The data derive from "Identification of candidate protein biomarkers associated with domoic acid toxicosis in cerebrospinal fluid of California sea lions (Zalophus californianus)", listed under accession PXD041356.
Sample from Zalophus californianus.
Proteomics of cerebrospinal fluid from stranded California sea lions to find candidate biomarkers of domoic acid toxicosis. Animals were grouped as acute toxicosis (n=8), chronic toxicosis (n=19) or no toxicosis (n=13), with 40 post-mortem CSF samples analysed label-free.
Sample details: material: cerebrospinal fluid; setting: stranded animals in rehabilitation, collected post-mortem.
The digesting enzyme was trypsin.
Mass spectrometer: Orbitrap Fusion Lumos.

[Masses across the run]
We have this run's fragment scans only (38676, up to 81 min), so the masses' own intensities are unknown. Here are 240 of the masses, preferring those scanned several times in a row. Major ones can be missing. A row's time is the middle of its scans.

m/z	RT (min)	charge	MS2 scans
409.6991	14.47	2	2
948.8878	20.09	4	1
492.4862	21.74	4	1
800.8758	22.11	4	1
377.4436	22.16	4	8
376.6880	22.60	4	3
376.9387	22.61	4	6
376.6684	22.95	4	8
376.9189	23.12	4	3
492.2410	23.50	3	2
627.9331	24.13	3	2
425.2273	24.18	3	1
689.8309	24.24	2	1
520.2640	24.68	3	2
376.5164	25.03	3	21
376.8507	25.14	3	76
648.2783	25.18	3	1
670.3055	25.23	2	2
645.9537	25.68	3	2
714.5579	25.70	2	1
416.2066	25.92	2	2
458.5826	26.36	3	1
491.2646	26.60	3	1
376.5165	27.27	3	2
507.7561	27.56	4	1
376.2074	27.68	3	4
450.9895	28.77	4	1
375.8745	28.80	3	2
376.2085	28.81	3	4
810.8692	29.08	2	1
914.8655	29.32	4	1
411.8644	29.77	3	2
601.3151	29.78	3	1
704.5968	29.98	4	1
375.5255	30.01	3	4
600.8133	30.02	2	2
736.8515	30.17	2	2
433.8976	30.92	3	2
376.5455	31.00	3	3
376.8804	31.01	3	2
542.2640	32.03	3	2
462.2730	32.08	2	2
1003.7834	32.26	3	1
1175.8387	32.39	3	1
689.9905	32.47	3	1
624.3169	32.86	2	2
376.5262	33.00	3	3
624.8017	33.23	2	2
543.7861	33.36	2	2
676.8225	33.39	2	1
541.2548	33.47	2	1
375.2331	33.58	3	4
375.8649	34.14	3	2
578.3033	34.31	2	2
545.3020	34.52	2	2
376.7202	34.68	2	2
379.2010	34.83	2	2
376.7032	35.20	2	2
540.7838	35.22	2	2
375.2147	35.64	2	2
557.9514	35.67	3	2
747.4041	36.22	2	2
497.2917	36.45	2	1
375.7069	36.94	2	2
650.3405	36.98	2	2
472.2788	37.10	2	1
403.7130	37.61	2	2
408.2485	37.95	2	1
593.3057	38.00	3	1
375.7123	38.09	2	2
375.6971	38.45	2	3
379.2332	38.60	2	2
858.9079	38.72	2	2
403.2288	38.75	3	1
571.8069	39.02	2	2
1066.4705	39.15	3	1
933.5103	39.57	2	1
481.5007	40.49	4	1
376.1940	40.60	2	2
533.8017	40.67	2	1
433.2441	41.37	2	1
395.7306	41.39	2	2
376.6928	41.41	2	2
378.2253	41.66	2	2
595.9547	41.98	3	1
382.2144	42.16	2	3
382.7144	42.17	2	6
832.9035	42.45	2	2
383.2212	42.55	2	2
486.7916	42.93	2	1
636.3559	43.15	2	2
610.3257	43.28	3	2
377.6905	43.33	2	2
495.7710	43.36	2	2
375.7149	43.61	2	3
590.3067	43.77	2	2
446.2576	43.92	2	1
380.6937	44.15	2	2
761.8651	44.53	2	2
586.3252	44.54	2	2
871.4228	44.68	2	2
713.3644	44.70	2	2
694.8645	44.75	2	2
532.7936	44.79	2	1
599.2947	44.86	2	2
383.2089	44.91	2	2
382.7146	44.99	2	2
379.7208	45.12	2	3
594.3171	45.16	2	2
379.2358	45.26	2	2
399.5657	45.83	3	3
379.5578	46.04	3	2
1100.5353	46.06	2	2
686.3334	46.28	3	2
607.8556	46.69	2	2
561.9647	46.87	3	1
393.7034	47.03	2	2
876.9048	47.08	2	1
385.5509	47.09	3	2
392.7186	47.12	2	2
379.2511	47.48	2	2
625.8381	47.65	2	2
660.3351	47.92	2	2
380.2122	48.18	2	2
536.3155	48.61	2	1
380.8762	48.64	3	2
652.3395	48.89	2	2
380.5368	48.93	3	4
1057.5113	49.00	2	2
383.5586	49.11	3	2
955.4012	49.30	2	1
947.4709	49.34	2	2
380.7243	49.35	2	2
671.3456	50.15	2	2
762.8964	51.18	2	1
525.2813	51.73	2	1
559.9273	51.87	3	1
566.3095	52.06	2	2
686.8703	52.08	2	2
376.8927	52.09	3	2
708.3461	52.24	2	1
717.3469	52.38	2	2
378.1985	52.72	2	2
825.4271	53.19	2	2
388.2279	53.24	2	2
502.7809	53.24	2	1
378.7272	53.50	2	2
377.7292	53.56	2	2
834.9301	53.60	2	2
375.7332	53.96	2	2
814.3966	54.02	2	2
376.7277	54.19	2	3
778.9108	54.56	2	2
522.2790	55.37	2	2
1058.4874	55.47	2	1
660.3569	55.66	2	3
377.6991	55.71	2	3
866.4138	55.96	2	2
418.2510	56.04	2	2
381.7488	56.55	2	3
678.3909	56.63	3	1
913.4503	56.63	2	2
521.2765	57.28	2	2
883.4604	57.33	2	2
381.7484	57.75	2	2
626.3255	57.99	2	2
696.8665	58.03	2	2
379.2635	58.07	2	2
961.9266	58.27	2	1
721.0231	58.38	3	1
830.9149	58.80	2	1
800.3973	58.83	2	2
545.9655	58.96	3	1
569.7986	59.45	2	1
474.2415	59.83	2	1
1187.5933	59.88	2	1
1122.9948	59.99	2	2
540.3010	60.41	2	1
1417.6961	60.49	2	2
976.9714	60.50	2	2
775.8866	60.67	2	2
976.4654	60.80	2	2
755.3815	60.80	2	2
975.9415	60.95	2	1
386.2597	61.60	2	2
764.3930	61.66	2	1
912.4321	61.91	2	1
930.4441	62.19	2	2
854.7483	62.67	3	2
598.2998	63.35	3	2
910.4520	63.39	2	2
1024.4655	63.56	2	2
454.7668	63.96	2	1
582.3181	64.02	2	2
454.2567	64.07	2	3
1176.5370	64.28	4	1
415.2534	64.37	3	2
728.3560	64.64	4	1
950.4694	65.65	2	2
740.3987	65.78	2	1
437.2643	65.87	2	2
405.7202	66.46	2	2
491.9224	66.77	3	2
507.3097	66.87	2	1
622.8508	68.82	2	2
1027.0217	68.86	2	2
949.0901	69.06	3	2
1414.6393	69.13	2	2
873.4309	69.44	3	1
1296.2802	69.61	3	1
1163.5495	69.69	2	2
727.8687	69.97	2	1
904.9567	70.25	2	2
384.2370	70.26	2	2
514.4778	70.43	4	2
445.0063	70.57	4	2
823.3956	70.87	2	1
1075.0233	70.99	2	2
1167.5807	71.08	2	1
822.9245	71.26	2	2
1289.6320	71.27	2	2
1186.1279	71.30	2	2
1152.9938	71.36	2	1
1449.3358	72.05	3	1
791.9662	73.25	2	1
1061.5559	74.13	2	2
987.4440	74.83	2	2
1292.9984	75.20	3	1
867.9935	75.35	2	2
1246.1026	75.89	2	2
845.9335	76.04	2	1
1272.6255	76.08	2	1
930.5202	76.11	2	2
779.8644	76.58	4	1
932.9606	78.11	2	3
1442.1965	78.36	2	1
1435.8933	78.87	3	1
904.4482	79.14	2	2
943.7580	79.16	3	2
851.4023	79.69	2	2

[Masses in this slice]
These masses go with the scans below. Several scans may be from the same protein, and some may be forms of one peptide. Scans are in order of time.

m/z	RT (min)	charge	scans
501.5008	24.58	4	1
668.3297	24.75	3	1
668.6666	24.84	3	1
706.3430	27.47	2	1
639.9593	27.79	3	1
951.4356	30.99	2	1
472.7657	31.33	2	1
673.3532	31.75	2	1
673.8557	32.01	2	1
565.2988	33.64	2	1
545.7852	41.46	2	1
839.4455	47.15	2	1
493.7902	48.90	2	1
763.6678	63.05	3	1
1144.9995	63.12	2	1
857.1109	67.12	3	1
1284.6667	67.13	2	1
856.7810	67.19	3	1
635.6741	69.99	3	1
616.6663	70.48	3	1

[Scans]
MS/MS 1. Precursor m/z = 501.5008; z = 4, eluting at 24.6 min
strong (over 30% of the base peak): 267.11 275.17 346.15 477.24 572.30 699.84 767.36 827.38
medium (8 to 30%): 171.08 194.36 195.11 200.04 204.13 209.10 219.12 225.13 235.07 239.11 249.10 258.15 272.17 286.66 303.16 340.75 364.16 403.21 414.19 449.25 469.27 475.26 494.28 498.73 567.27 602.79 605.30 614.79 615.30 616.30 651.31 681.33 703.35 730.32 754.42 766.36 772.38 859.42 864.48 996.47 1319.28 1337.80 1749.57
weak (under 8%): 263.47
Proposed sequence: HEPLQPPAHHSAEPAEAGK - 99%
Protein: Methyl-CpG-binding protein 2 (MECP2, A0A6J2E430)
Ion assignments:
195.11 → int(PP)
204.13 → y2
209.10 → int(AH)
239.11 → a2
249.10 → b2-H2O
258.15 → y3-NH3
267.11 → b2
275.17 → y3
286.66 → y6^2
303.16 → b5^2
346.15 → b3-H2O
364.16 → b3
475.26 → y5
477.24 → b4
498.73 → y10^2
567.27 → y11^2
572.30 → y6
602.79 → y12^2
605.30 → b5
616.30 → b11^2
651.31 → y13^2
699.84 → y14^2
772.38 → y8
859.42 → y9
996.47 → y10

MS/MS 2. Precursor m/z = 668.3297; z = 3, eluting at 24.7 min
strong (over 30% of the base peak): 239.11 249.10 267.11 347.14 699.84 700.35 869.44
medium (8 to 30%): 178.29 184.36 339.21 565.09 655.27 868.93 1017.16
Proposed sequence: HEPLQPPAHHSAEPAEAGK - 60%
Protein: Methyl-CpG-binding protein 2 (MECP2, A0A6J2E430), if the peptide is right
Ion assignments:
239.11 → a2
249.10 → b2-H2O
267.11 → b2
339.21 → int(PLQ)
699.84 → y14^2
700.35 → y14^2 isotope
868.93 → y17^2

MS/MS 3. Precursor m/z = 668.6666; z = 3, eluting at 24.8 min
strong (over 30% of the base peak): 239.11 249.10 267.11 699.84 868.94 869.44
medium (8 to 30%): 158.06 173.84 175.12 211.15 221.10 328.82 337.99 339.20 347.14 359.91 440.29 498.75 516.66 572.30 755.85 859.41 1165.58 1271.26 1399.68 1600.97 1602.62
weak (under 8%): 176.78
Proposed sequence: HEPLQPPAHHSAEPAEAGK selected as M+1 - 90%
Protein: Methyl-CpG-binding protein 2 (MECP2, A0A6J2E430)
Ion assignments:
211.15 → int(PL)
239.11 → a2
249.10 → b2-H2O
267.11 → b2
339.20 → int(PLQ)
498.75 → y10^2
572.30 → y6
699.84 → y14^2
755.85 → b14-H2O^2
859.41 → y9
868.94 → y17^2
869.44 → y17^2 isotope

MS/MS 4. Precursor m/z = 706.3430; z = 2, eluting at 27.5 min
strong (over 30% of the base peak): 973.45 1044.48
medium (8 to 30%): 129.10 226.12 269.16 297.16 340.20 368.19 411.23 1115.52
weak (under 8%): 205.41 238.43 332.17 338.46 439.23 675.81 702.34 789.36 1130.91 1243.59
Proposed sequence: APGAAAPSSGPC[Carbamidomethyl]AAAR - 90%
Protein: Phosphatidylinositol 3,4,5-trisphosphate-dependent Rac exchanger 1 protein (PREX1, A0A6J2F988)
Ion assignments:
226.12 → b3
269.16 → a4
297.16 → b4
340.20 → a5
368.19 → b5
411.23 → a6
439.23 → b6
702.34 → y7
789.36 → y8
973.45 → y10
1044.48 → y11
1115.52 → y12
1243.59 → y14

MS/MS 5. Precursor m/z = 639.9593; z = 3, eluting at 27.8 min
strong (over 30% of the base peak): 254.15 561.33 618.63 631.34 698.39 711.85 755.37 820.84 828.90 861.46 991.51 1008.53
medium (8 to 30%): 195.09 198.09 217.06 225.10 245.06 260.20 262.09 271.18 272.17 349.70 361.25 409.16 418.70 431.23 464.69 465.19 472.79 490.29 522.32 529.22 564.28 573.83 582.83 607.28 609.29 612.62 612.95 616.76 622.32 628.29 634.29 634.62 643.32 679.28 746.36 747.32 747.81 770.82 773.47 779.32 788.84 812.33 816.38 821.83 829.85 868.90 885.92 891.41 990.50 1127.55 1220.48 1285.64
Proposed sequence: M[Oxidation]NFSHGTHEYHAETIK - 99%
Protein: Pyruvate kinase (PKM, A0A6J2BA97)
Ion assignments:
195.09 → int(HG)
198.09 → b2-CH4SO
225.10 → int(SH)
245.06 → b2-NH3
260.20 → y2
262.09 → b2
349.70 → y6^2
361.25 → y3
409.16 → b3
431.23 → y7^2
464.69 → b8^2
465.19 → b8^2 isotope
490.29 → y4
529.22 → b9^2
561.33 → y5
564.28 → y9^2
618.63 → parent-CH4SO^3
634.29 → parent-NH3^3
643.32 → y11^2
679.28 → b11^2
698.39 → y6
711.85 → y12^2
746.36 → y13-H2O^2
755.37 → y13^2
770.82 → b13-NH3^2
779.32 → b13^2
820.84 → b14-H2O^2
828.90 → y14^2
829.85 → b14^2
861.46 → y7
885.92 → y15^2
990.50 → y8
1127.55 → y9
1220.48 → b10
1285.64 → y11

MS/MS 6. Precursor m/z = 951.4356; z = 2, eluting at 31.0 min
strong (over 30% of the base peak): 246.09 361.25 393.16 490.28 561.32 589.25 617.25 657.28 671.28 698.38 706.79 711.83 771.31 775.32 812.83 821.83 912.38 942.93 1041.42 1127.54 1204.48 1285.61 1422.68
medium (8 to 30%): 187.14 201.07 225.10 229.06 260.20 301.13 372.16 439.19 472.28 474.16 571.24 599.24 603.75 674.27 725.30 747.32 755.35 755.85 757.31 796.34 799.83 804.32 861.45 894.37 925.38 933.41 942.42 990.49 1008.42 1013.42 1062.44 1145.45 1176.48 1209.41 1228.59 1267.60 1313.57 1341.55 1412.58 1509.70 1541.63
Against scan 5, the neutral mass is about 16.00 Da lighter. Shared peaks include that scan's y5, y6, y7, y8, y9, y11, y12^2 and y13^2. Shifted by that mass, divided by the ion's charge: that scan's b2 to 246.09, b3 to 393.16, b10 to 1204.48, b11^2 to 671.28, b13^2 to 771.31.
Proposed sequence: MNFSHGTHEYHAETIK - 99%
Protein: Pyruvate kinase (PKM, A0A6J2BA97)
Ion assignments:
225.10 → int(SH)
229.06 → b2-NH3
246.09 → b2
260.20 → y2
301.13 → int(YH)
361.25 → y3
372.16 → int(FSH)
393.16 → b3
439.19 → int(HAET)
472.28 → y4-H2O
490.28 → y4
561.32 → y5
589.25 → a5
599.24 → b5-H2O
617.25 → b5
671.28 → b11^2
674.27 → b6
698.38 → y6
706.79 → b12^2
711.83 → y12^2
755.35 → y13^2
757.31 → b7-H2O
771.31 → b13^2
775.32 → b7
812.83 → b14-H2O^2
821.83 → b14^2
861.45 → y7
894.37 → b8-H2O
912.38 → b8
942.42 → parent-H2O^2
942.93 → parent-NH3^2
990.49 → y8
1013.42 → a9
1041.42 → b9
1127.54 → y9
1204.48 → b10
1228.59 → y10
1267.60 → y11-H2O
1285.61 → y11
1341.55 → b11
1412.58 → b12
1422.68 → y12
1509.70 → y13
1541.63 → b13

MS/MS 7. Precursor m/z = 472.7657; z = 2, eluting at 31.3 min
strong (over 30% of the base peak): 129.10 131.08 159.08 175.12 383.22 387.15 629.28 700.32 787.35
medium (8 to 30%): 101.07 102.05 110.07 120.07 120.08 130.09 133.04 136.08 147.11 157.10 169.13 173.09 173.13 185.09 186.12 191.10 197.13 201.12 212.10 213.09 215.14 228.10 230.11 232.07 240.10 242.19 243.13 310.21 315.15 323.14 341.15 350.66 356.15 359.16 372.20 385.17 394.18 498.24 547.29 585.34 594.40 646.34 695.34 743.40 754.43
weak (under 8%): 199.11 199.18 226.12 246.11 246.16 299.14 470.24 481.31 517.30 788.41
Proposed sequence: VGKPVIC[Carbamidomethyl]AT - 75%
Protein: Pyruvate kinase (PKM, A0A6J2BA97), if the peptide is right
Ion assignments:
102.05 → y1-H2O
120.07 → y1
129.10 → a2
133.04 → imm C(cam)
157.10 → b2
173.09 → y2-H2O
191.10 → y2
481.31 → b5
594.40 → b6
754.43 → b7

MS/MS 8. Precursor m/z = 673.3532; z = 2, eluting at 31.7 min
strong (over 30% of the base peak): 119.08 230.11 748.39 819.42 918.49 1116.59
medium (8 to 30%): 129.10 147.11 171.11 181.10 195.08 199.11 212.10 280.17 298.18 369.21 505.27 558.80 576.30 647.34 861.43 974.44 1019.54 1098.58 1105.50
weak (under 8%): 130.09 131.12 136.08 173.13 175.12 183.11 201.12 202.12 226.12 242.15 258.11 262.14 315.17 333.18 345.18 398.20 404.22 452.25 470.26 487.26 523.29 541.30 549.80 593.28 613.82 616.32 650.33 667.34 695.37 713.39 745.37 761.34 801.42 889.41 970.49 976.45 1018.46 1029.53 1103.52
Proposed sequence: TQPTVATAATAADK - 99%
Protein: Methyl-CpG-binding protein 2 (MECP2, A0A6J2E430)
Ion assignments:
129.10 → y1-H2O
130.09 → y1-NH3
147.11 → y1
171.11 → int(VA)
173.13 → int(TV-CO)
181.10 → int(PT-H2O)
183.11 → int(TV-H2O)
199.11 → int(PT)
201.12 → int(TV)
202.12 → a2
212.10 → b2-H2O
226.12 → int(QP)
230.11 → b2
258.11 → int(AAD)
262.14 → y2
280.17 → int(PTV-H2O)
298.18 → int(PTV)
315.17 → y3-H2O
333.18 → y3
345.18 → int(TAAT)
369.21 → int(PTVA)
404.22 → y4
470.26 → int(PTVAT)
487.26 → y5-H2O
505.27 → y5
541.30 → int(PTVATA)
549.80 → y12-H2O^2
558.80 → y12^2
576.30 → y6
647.34 → y7
748.39 → y8
801.42 → y9-H2O
819.42 → y9
918.49 → y10
1019.54 → y11
1098.58 → y12-H2O
1116.59 → y12

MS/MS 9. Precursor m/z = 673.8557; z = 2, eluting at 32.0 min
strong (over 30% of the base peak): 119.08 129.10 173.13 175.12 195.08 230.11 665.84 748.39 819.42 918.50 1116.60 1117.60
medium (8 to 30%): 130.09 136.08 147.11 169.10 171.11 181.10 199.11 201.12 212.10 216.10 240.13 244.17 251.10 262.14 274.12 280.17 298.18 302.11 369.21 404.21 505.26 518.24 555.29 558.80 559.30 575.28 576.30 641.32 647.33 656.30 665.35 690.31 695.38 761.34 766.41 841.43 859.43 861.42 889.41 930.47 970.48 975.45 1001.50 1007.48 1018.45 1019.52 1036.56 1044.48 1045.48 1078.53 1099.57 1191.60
Proposed sequence: TQPTVATAATAADK selected as M+1 - 99%
Protein: Methyl-CpG-binding protein 2 (MECP2, A0A6J2E430)
Ion assignments:
129.10 → y1-H2O
130.09 → y1-NH3
147.11 → y1
212.10 → b2-H2O
230.11 → b2
262.14 → y2
280.17 → int(PTV-H2O)
298.18 → int(PTV)
369.21 → int(PTVA)
404.21 → y4
505.26 → y5
558.80 → y12^2
559.30 → y12^2 isotope
576.30 → y6
647.33 → y7
748.39 → y8
819.42 → y9
841.43 → b9
918.50 → y10
1019.52 → y11
1099.57 → y12-NH3
1116.60 → y12
1117.60 → y12 isotope

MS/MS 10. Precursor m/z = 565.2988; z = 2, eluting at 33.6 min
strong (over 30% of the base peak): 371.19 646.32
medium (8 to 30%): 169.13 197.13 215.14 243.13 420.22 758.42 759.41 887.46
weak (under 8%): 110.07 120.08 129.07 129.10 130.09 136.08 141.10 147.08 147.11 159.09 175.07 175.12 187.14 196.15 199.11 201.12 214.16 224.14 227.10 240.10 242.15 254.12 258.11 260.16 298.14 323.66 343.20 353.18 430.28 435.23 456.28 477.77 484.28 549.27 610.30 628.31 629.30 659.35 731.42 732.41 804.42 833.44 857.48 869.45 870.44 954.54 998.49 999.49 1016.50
Proposed sequence: LEEAEQAALR - 99%
Protein: Myosin-7B (MYH7B, A0A6J2F7N2)
Ion assignments:
175.12 → y1
215.14 → a2
243.13 → b2
430.28 → y4
435.23 → y8-H2O^2
758.42 → y7
869.45 → y8-H2O
870.44 → y8-NH3
887.46 → y8
998.49 → y9-H2O
999.49 → y9-H2O isotope
1016.50 → y9

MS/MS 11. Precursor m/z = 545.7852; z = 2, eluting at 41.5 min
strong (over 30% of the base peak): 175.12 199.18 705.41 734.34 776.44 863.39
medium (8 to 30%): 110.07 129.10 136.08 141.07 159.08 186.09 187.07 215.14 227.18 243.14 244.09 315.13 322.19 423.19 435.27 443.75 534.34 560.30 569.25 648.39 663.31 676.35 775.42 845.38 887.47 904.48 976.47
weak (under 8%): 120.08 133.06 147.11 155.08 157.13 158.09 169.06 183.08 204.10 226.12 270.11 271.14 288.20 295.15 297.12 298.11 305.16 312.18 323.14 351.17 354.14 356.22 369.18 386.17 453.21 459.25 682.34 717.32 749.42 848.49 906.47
Proposed sequence: ADQAGNVIFR - 99%
Protein: Succinyl-CoA:3-ketoacid-coenzyme A transferase (OXCT1, A0A6J2DZ90)
Ion assignments:
120.08 → imm F
158.09 → y1-NH3
159.08 → a2
169.06 → b2-H2O
175.12 → y1
187.07 → b2
271.14 → int(GNV)
297.12 → b3-H2O
298.11 → b3-NH3
305.16 → y2-NH3
315.13 → b3
322.19 → y2
386.17 → b4
435.27 → y3
534.34 → y4
648.39 → y5
705.41 → y6
776.44 → y7
887.47 → y8-NH3

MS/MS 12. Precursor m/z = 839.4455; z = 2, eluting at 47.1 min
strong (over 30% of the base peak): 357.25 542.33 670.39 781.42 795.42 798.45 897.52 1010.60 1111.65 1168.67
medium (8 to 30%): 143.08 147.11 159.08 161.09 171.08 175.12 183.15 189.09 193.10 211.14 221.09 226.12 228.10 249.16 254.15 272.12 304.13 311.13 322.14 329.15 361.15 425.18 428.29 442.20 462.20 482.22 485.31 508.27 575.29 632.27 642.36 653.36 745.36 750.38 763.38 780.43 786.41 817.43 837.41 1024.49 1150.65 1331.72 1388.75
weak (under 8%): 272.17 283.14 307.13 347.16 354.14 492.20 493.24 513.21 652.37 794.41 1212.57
Proposed sequence: TSTGYGTLVQQGGAPIK - 99%
Protein: Succinyl-CoA:3-ketoacid-coenzyme A transferase (OXCT1, A0A6J2DZ90)
Ion assignments:
147.11 → y1
159.08 → int(TG)
161.09 → a2
171.08 → b2-H2O
183.15 → int(PI-CO)
189.09 → b2
193.10 → int(GY-CO)
211.14 → int(PI)
221.09 → int(GY)
226.12 → int(GAP)
272.12 → b3-H2O
283.14 → int(GGAP)
304.13 → int(TGY-H2O)
322.14 → int(TGY)
329.15 → b4-H2O
347.16 → b4
357.25 → y3
428.29 → y4
485.31 → y5
542.33 → y6
653.36 → y7-NH3
670.39 → y7
781.42 → y8-NH3
798.45 → y8
897.52 → y9
1010.60 → y10
1111.65 → y11
1150.65 → y12-H2O
1168.67 → y12
1331.72 → y13
1388.75 → y14

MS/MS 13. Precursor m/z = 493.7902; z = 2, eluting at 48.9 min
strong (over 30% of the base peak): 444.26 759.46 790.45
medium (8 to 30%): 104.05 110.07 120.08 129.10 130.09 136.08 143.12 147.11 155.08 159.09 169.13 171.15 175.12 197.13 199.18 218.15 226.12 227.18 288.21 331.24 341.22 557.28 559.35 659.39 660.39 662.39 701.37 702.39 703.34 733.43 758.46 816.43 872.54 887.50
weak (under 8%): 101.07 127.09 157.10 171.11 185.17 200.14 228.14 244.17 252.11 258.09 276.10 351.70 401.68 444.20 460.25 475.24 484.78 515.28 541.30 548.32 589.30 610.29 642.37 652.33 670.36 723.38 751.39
Proposed sequence: VPGASMLLAK - 99%
Protein: Methylmalonate-semialdehyde/malonate-semialdehyde dehydrogenase [acylating], mitochondrial (ALDH6A1, A0A6J2B653)
Ion assignments:
104.05 → imm M
129.10 → y1-H2O
130.09 → y1-NH3
147.11 → y1
169.13 → a2
197.13 → b2
200.14 → y2-H2O
218.15 → y2
226.12 → int(PGA)
331.24 → y3
444.20 → int(PGASM)
444.26 → y9^2
557.28 → int(PGASML)
662.39 → y6
733.43 → y7
790.45 → y8
887.50 → y9

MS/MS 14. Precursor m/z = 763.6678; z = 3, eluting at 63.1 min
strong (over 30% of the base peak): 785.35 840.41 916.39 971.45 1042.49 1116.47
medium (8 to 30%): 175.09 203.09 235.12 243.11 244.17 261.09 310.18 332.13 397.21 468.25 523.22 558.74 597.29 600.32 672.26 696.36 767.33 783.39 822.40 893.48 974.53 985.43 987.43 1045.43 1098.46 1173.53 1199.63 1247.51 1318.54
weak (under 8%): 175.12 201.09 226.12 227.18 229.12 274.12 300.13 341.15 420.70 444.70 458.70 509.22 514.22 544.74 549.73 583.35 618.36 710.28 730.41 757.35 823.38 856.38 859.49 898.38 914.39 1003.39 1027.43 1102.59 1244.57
Proposed sequence: GSSHSTDLMEAMAMGSVEASYK - 99%
Protein: Pyruvate kinase (PKM, A0A6J2BA97)
Ion assignments:
175.09 → int(AM-CO)
201.09 → int(EA)
203.09 → int(AM)
229.12 → int(DL)
261.09 → int(ME)
274.12 → int(AMA)
310.18 → y2
332.13 → int(MEA)
397.21 → y3
458.70 → b9^2
468.25 → y4
514.22 → b10-H2O^2
523.22 → b10^2
549.73 → b11-H2O^2
558.74 → b11^2
597.29 → y5
672.26 → b7
696.36 → y6
757.35 → a8
767.33 → b8-H2O
783.39 → y7
785.35 → b8
822.40 → y8-H2O
823.38 → y8-NH3
840.41 → y8
898.38 → b9-H2O
916.39 → b9
971.45 → y9
1042.49 → y10
1045.43 → b10
1098.46 → b11-H2O
1116.47 → b11
1173.53 → y11
1244.57 → y12
1247.51 → b12
1318.54 → b13

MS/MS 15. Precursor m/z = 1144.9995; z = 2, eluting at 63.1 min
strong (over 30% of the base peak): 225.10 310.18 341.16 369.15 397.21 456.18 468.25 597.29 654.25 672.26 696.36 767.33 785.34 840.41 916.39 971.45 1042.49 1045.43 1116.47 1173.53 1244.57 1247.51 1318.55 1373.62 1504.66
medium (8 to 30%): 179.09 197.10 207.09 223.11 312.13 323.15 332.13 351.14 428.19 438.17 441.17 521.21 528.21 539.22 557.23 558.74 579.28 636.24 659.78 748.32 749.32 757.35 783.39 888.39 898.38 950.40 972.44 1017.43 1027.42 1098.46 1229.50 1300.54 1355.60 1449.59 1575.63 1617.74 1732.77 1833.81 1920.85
Same neutral mass as scan 14, in a different charge state and at about the same time. The peaks in common include scan 14's y5, y6, y7, y8, y9, y10, y11 and y12.
Proposed sequence: GSSHSTDLMEAMAMGSVEASYK - 99%
Protein: Pyruvate kinase (PKM, A0A6J2BA97)
Ion assignments:
197.10 → int(SH-CO)
207.09 → int(SH-H2O)
225.10 → int(SH)
310.18 → y2
312.13 → int(SSH)
332.13 → int(MEA)
341.16 → a4
351.14 → b4-H2O
369.15 → b4
397.21 → y3
428.19 → a5
438.17 → b5-H2O
441.17 → int(HSTD)
456.18 → b5
468.25 → y4
539.22 → b6-H2O
557.23 → b6
558.74 → b11^2
579.28 → y5-H2O
597.29 → y5
654.25 → b7-H2O
659.78 → b13^2
672.26 → b7
696.36 → y6
757.35 → a8
767.33 → b8-H2O
783.39 → y7
785.34 → b8
840.41 → y8
888.39 → a9
898.38 → b9-H2O
916.39 → b9
971.45 → y9
1017.43 → a10
1027.42 → b10-H2O
1042.49 → y10
1045.43 → b10
1098.46 → b11-H2O
1116.47 → b11
1173.53 → y11
1229.50 → b12-H2O
1244.57 → y12
1247.51 → b12
1300.54 → b13-H2O
1318.55 → b13
1355.60 → y13-H2O
1373.62 → y13
1449.59 → b14
1504.66 → y14
1575.63 → b16-H2O
1617.74 → y15
1732.77 → y16
1833.81 → y17
1920.85 → y18

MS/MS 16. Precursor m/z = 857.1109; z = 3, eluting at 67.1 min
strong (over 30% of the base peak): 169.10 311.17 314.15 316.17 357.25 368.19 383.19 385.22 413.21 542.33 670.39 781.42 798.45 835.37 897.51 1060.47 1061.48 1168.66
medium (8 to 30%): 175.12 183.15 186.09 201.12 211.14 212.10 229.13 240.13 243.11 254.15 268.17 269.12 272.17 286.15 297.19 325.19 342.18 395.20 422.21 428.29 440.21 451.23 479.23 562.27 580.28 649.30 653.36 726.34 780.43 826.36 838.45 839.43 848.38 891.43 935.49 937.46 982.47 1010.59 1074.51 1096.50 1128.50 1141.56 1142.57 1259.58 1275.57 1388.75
Proposed sequence: AGGAGVPAFYTSTGYGTLVQQGGAPIK selected as M+1 - 99%
Protein: Succinyl-CoA:3-ketoacid-coenzyme A transferase (OXCT1, A0A6J2DZ90)
Ion assignments:
186.09 → b3
243.11 → int(QGG)
254.15 → int(GVP)
268.17 → int(VPA)
286.15 → a5
314.15 → b5
316.17 → int(PAF)
325.19 → int(AGVP)
357.25 → y3
385.22 → a6
395.20 → b6-H2O
413.21 → b6
428.29 → y4
479.23 → int(PAFY)
542.33 → y6
580.28 → int(PAFYT)
653.36 → y7-NH3
670.39 → y7
781.42 → y8-NH3
798.45 → y8
891.43 → b10
897.51 → y9
1010.59 → y10
1168.66 → y12
1388.75 → y14

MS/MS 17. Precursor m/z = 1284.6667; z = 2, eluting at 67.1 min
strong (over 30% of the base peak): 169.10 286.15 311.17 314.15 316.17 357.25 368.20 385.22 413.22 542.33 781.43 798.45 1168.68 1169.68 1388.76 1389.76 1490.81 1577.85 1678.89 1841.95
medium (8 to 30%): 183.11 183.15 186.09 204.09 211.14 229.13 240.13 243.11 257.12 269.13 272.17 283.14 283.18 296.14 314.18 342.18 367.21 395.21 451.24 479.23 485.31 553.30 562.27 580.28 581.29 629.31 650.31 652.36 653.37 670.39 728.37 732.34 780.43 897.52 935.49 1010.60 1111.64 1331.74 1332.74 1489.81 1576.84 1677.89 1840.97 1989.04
Compared with scan 12, the neutral mass is about 890.44 Da heavier. The peaks in common include that scan's y7, y8, y9, y10, y11, y12, y13 and y14.
Proposed sequence: AGGAGVPAFYTSTGYGTLVQQGGAPIK - 99%
Protein: Succinyl-CoA:3-ketoacid-coenzyme A transferase (OXCT1, A0A6J2DZ90)
Ion assignments:
186.09 → b3
229.13 → a4
243.11 → int(QGG)
257.12 → b4
283.14 → int(GGAP)
286.15 → a5
296.14 → b5-H2O
314.15 → b5
316.17 → int(PAF)
357.25 → y3
385.22 → a6
395.21 → b6-H2O
413.22 → b6
479.23 → int(PAFY)
485.31 → y5
542.33 → y6
580.28 → int(PAFYT)
653.37 → y7-NH3
670.39 → y7
728.37 → b9
781.43 → y8-NH3
798.45 → y8
897.52 → y9
1010.60 → y10
1111.64 → y11
1168.68 → y12
1169.68 → y12 isotope
1331.74 → y13
1332.74 → y13 isotope
1388.76 → y14
1389.76 → y14 isotope
1489.81 → y15
1576.84 → y16
1677.89 → y17
1678.89 → y17 isotope
1840.97 → y18

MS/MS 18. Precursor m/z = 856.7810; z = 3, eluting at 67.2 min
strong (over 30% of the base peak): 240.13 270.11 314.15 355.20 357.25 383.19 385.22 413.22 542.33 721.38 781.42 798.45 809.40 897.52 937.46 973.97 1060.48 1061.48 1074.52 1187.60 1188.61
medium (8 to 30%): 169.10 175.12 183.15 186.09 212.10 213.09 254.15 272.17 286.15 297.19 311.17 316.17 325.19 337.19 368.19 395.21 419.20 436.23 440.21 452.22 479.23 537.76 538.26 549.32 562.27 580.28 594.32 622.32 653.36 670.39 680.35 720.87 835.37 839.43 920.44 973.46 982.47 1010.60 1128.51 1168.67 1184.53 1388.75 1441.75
The same neutral mass as scan 17, in a different charge state and at about the same time. Shared peaks include scan 17's y3, y6, y7, y8, y9, y10, y12 and y14.
Proposed sequence: AGGAGVPAFYTSTGYGTLVQQGGAPIK - 90%
Protein: Succinyl-CoA:3-ketoacid-coenzyme A transferase (OXCT1, A0A6J2DZ90)
Ion assignments:
186.09 → b3
254.15 → int(GVP)
286.15 → a5
314.15 → b5
316.17 → int(PAF)
325.19 → int(AGVP)
357.25 → y3
385.22 → a6
395.21 → b6-H2O
413.22 → b6
479.23 → int(PAFY)
542.33 → y6
580.28 → int(PAFYT)
653.36 → y7-NH3
670.39 → y7
781.42 → y8-NH3
798.45 → y8
897.52 → y9
1010.60 → y10
1168.67 → y12
1388.75 → y14

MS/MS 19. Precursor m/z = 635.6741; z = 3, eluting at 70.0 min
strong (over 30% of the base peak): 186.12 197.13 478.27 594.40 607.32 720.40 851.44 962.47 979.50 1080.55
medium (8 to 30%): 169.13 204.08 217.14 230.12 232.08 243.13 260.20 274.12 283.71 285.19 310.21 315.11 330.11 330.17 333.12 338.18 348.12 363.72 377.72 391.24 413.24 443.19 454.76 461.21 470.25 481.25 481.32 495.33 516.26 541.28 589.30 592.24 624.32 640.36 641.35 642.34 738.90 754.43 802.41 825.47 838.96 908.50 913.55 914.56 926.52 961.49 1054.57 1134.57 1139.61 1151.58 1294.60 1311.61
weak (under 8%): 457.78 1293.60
Proposed sequence: VGKPVIC[Carbamidomethyl]ATQMLESMIK - 99%
Protein: Pyruvate kinase (PKM, A0A6J2BA97)
Ion assignments:
169.13 → int(PV-CO)
186.12 → int(GK)
197.13 → int(PV)
204.08 → int(C[Carbamidomethyl]A-CO)
230.12 → int(TQ)
232.08 → int(C[Carbamidomethyl]A)
243.13 → int(LE)
260.20 → y2
274.12 → int(IC[Carbamidomethyl])
285.19 → b3
310.21 → int(PVI)
315.11 → int(C[Carbamidomethyl]AT-H2O)
330.11 → int(ESM-H2O)
330.17 → int(LES)
333.12 → int(C[Carbamidomethyl]AT)
348.12 → int(ESM)
377.72 → b7^2
391.24 → y3
413.24 → b8^2
454.76 → b9-H2O^2
461.21 → int(MLES)
470.25 → int(PVIC[Carbamidomethyl])
478.27 → y4
481.25 → y8-H2O^2
481.32 → b5
541.28 → int(PVIC[Carbamidomethyl]A)
589.30 → y5-H2O
594.40 → b6
607.32 → y5
641.35 → b12-NH3^2
720.40 → y6
754.43 → b7
802.41 → y14-NH3^2
825.47 → b8
851.44 → y7
908.50 → b9-H2O
926.52 → b9
961.49 → y8-H2O
962.47 → y8-NH3
979.50 → y8
1054.57 → b10
1080.55 → y9
1134.57 → y10-NH3
1151.58 → y10
1293.60 → y11-H2O
1294.60 → y11-NH3
1311.61 → y11

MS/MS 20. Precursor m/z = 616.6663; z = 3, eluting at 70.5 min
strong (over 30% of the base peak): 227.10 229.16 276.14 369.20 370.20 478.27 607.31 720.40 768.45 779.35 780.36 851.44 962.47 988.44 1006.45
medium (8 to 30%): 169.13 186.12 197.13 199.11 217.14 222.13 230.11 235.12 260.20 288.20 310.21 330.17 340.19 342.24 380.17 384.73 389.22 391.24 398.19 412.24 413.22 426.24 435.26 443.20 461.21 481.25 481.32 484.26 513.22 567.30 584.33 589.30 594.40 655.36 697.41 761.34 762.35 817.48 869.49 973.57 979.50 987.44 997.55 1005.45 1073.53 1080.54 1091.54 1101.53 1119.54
Relative to scan 19, the neutral mass is about 57.02 Da lighter. Recurring here: scan 19's y2, y3, y4, y5, y6, y7, y8 and y9. Moved by the same mass, divided by the ion's charge: that scan's b7 to 697.41, b8 to 768.45, b8^2 to 384.73, b9 to 869.49, b10 to 997.55.
Proposed sequence: VGKPVICATQMLESMIK - 99%
Protein: Pyruvate kinase (PKM, A0A6J2BA97)
Ion assignments:
260.20 → y2
310.21 → int(PVI)
330.17 → int(LES)
384.73 → b8^2
391.24 → y3
413.22 → int(PVIC)
426.24 → b9-H2O^2
435.26 → b9^2
461.21 → int(MLES)
478.27 → y4
481.25 → y8-H2O^2
481.32 → b5
484.26 → int(PVICA)
589.30 → y5-H2O
594.40 → b6
607.31 → y5
697.41 → b7
720.40 → y6
768.45 → b8
851.44 → y7
869.49 → b9
962.47 → y8-NH3
979.50 → y8
997.55 → b10
1080.54 → y9

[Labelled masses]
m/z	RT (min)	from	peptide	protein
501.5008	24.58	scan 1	HEPLQPPAHHSAEPAEAGK	MECP2
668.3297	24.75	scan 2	HEPLQPPAHHSAEPAEAGK (uncertain)	MECP2, if the peptide is right
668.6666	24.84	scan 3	HEPLQPPAHHSAEPAEAGK selected as M+1	MECP2
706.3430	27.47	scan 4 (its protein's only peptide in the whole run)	APGAAAPSSGPC[Carbamidomethyl]AAAR	PREX1 (rests on one peptide)
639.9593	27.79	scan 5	M[Oxidation]NFSHGTHEYHAETIK	PKM
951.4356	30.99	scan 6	MNFSHGTHEYHAETIK	PKM
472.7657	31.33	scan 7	VGKPVIC[Carbamidomethyl]AT (uncertain)	PKM, if the peptide is right
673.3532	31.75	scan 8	TQPTVATAATAADK	MECP2
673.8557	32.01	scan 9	TQPTVATAATAADK selected as M+1	MECP2
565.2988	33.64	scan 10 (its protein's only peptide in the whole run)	LEEAEQAALR	MYH7B (rests on one peptide)
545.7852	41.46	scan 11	ADQAGNVIFR	OXCT1
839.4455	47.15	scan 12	TSTGYGTLVQQGGAPIK	OXCT1
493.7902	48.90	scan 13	VPGASMLLAK	ALDH6A1
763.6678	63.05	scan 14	GSSHSTDLMEAMAMGSVEASYK	PKM
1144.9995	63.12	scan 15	GSSHSTDLMEAMAMGSVEASYK	PKM
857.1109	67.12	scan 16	AGGAGVPAFYTSTGYGTLVQQGGAPIK selected as M+1	OXCT1
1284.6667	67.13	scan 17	AGGAGVPAFYTSTGYGTLVQQGGAPIK	OXCT1
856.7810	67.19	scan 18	AGGAGVPAFYTSTGYGTLVQQGGAPIK	OXCT1
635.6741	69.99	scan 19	VGKPVIC[Carbamidomethyl]ATQMLESMIK	PKM
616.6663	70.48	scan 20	VGKPVICATQMLESMIK	PKM

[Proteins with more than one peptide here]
- Scans 1, 3, 8 and 9: 2 peptides of Methyl-CpG-binding protein 2 (MECP2, A0A6J2E430). These scans cover residues 55-73 and 449-462 of its 499 residues. Scan 2 may belong here too.
- Scans 5, 6, 14, 15, 19 and 20: 3 peptides of Pyruvate kinase (PKM, A0A6J2BA97). These scans cover residues 74-89, 320-336 and 401-422 of its 531 residues. Scan 7 may belong here too.
- Scans 11, 12, 16, 17 and 18: 3 peptides of Succinyl-CoA:3-ketoacid-coenzyme A transferase (OXCT1, A0A6J2DZ90). These scans cover residues 147-173 and 215-224 of its 520 residues.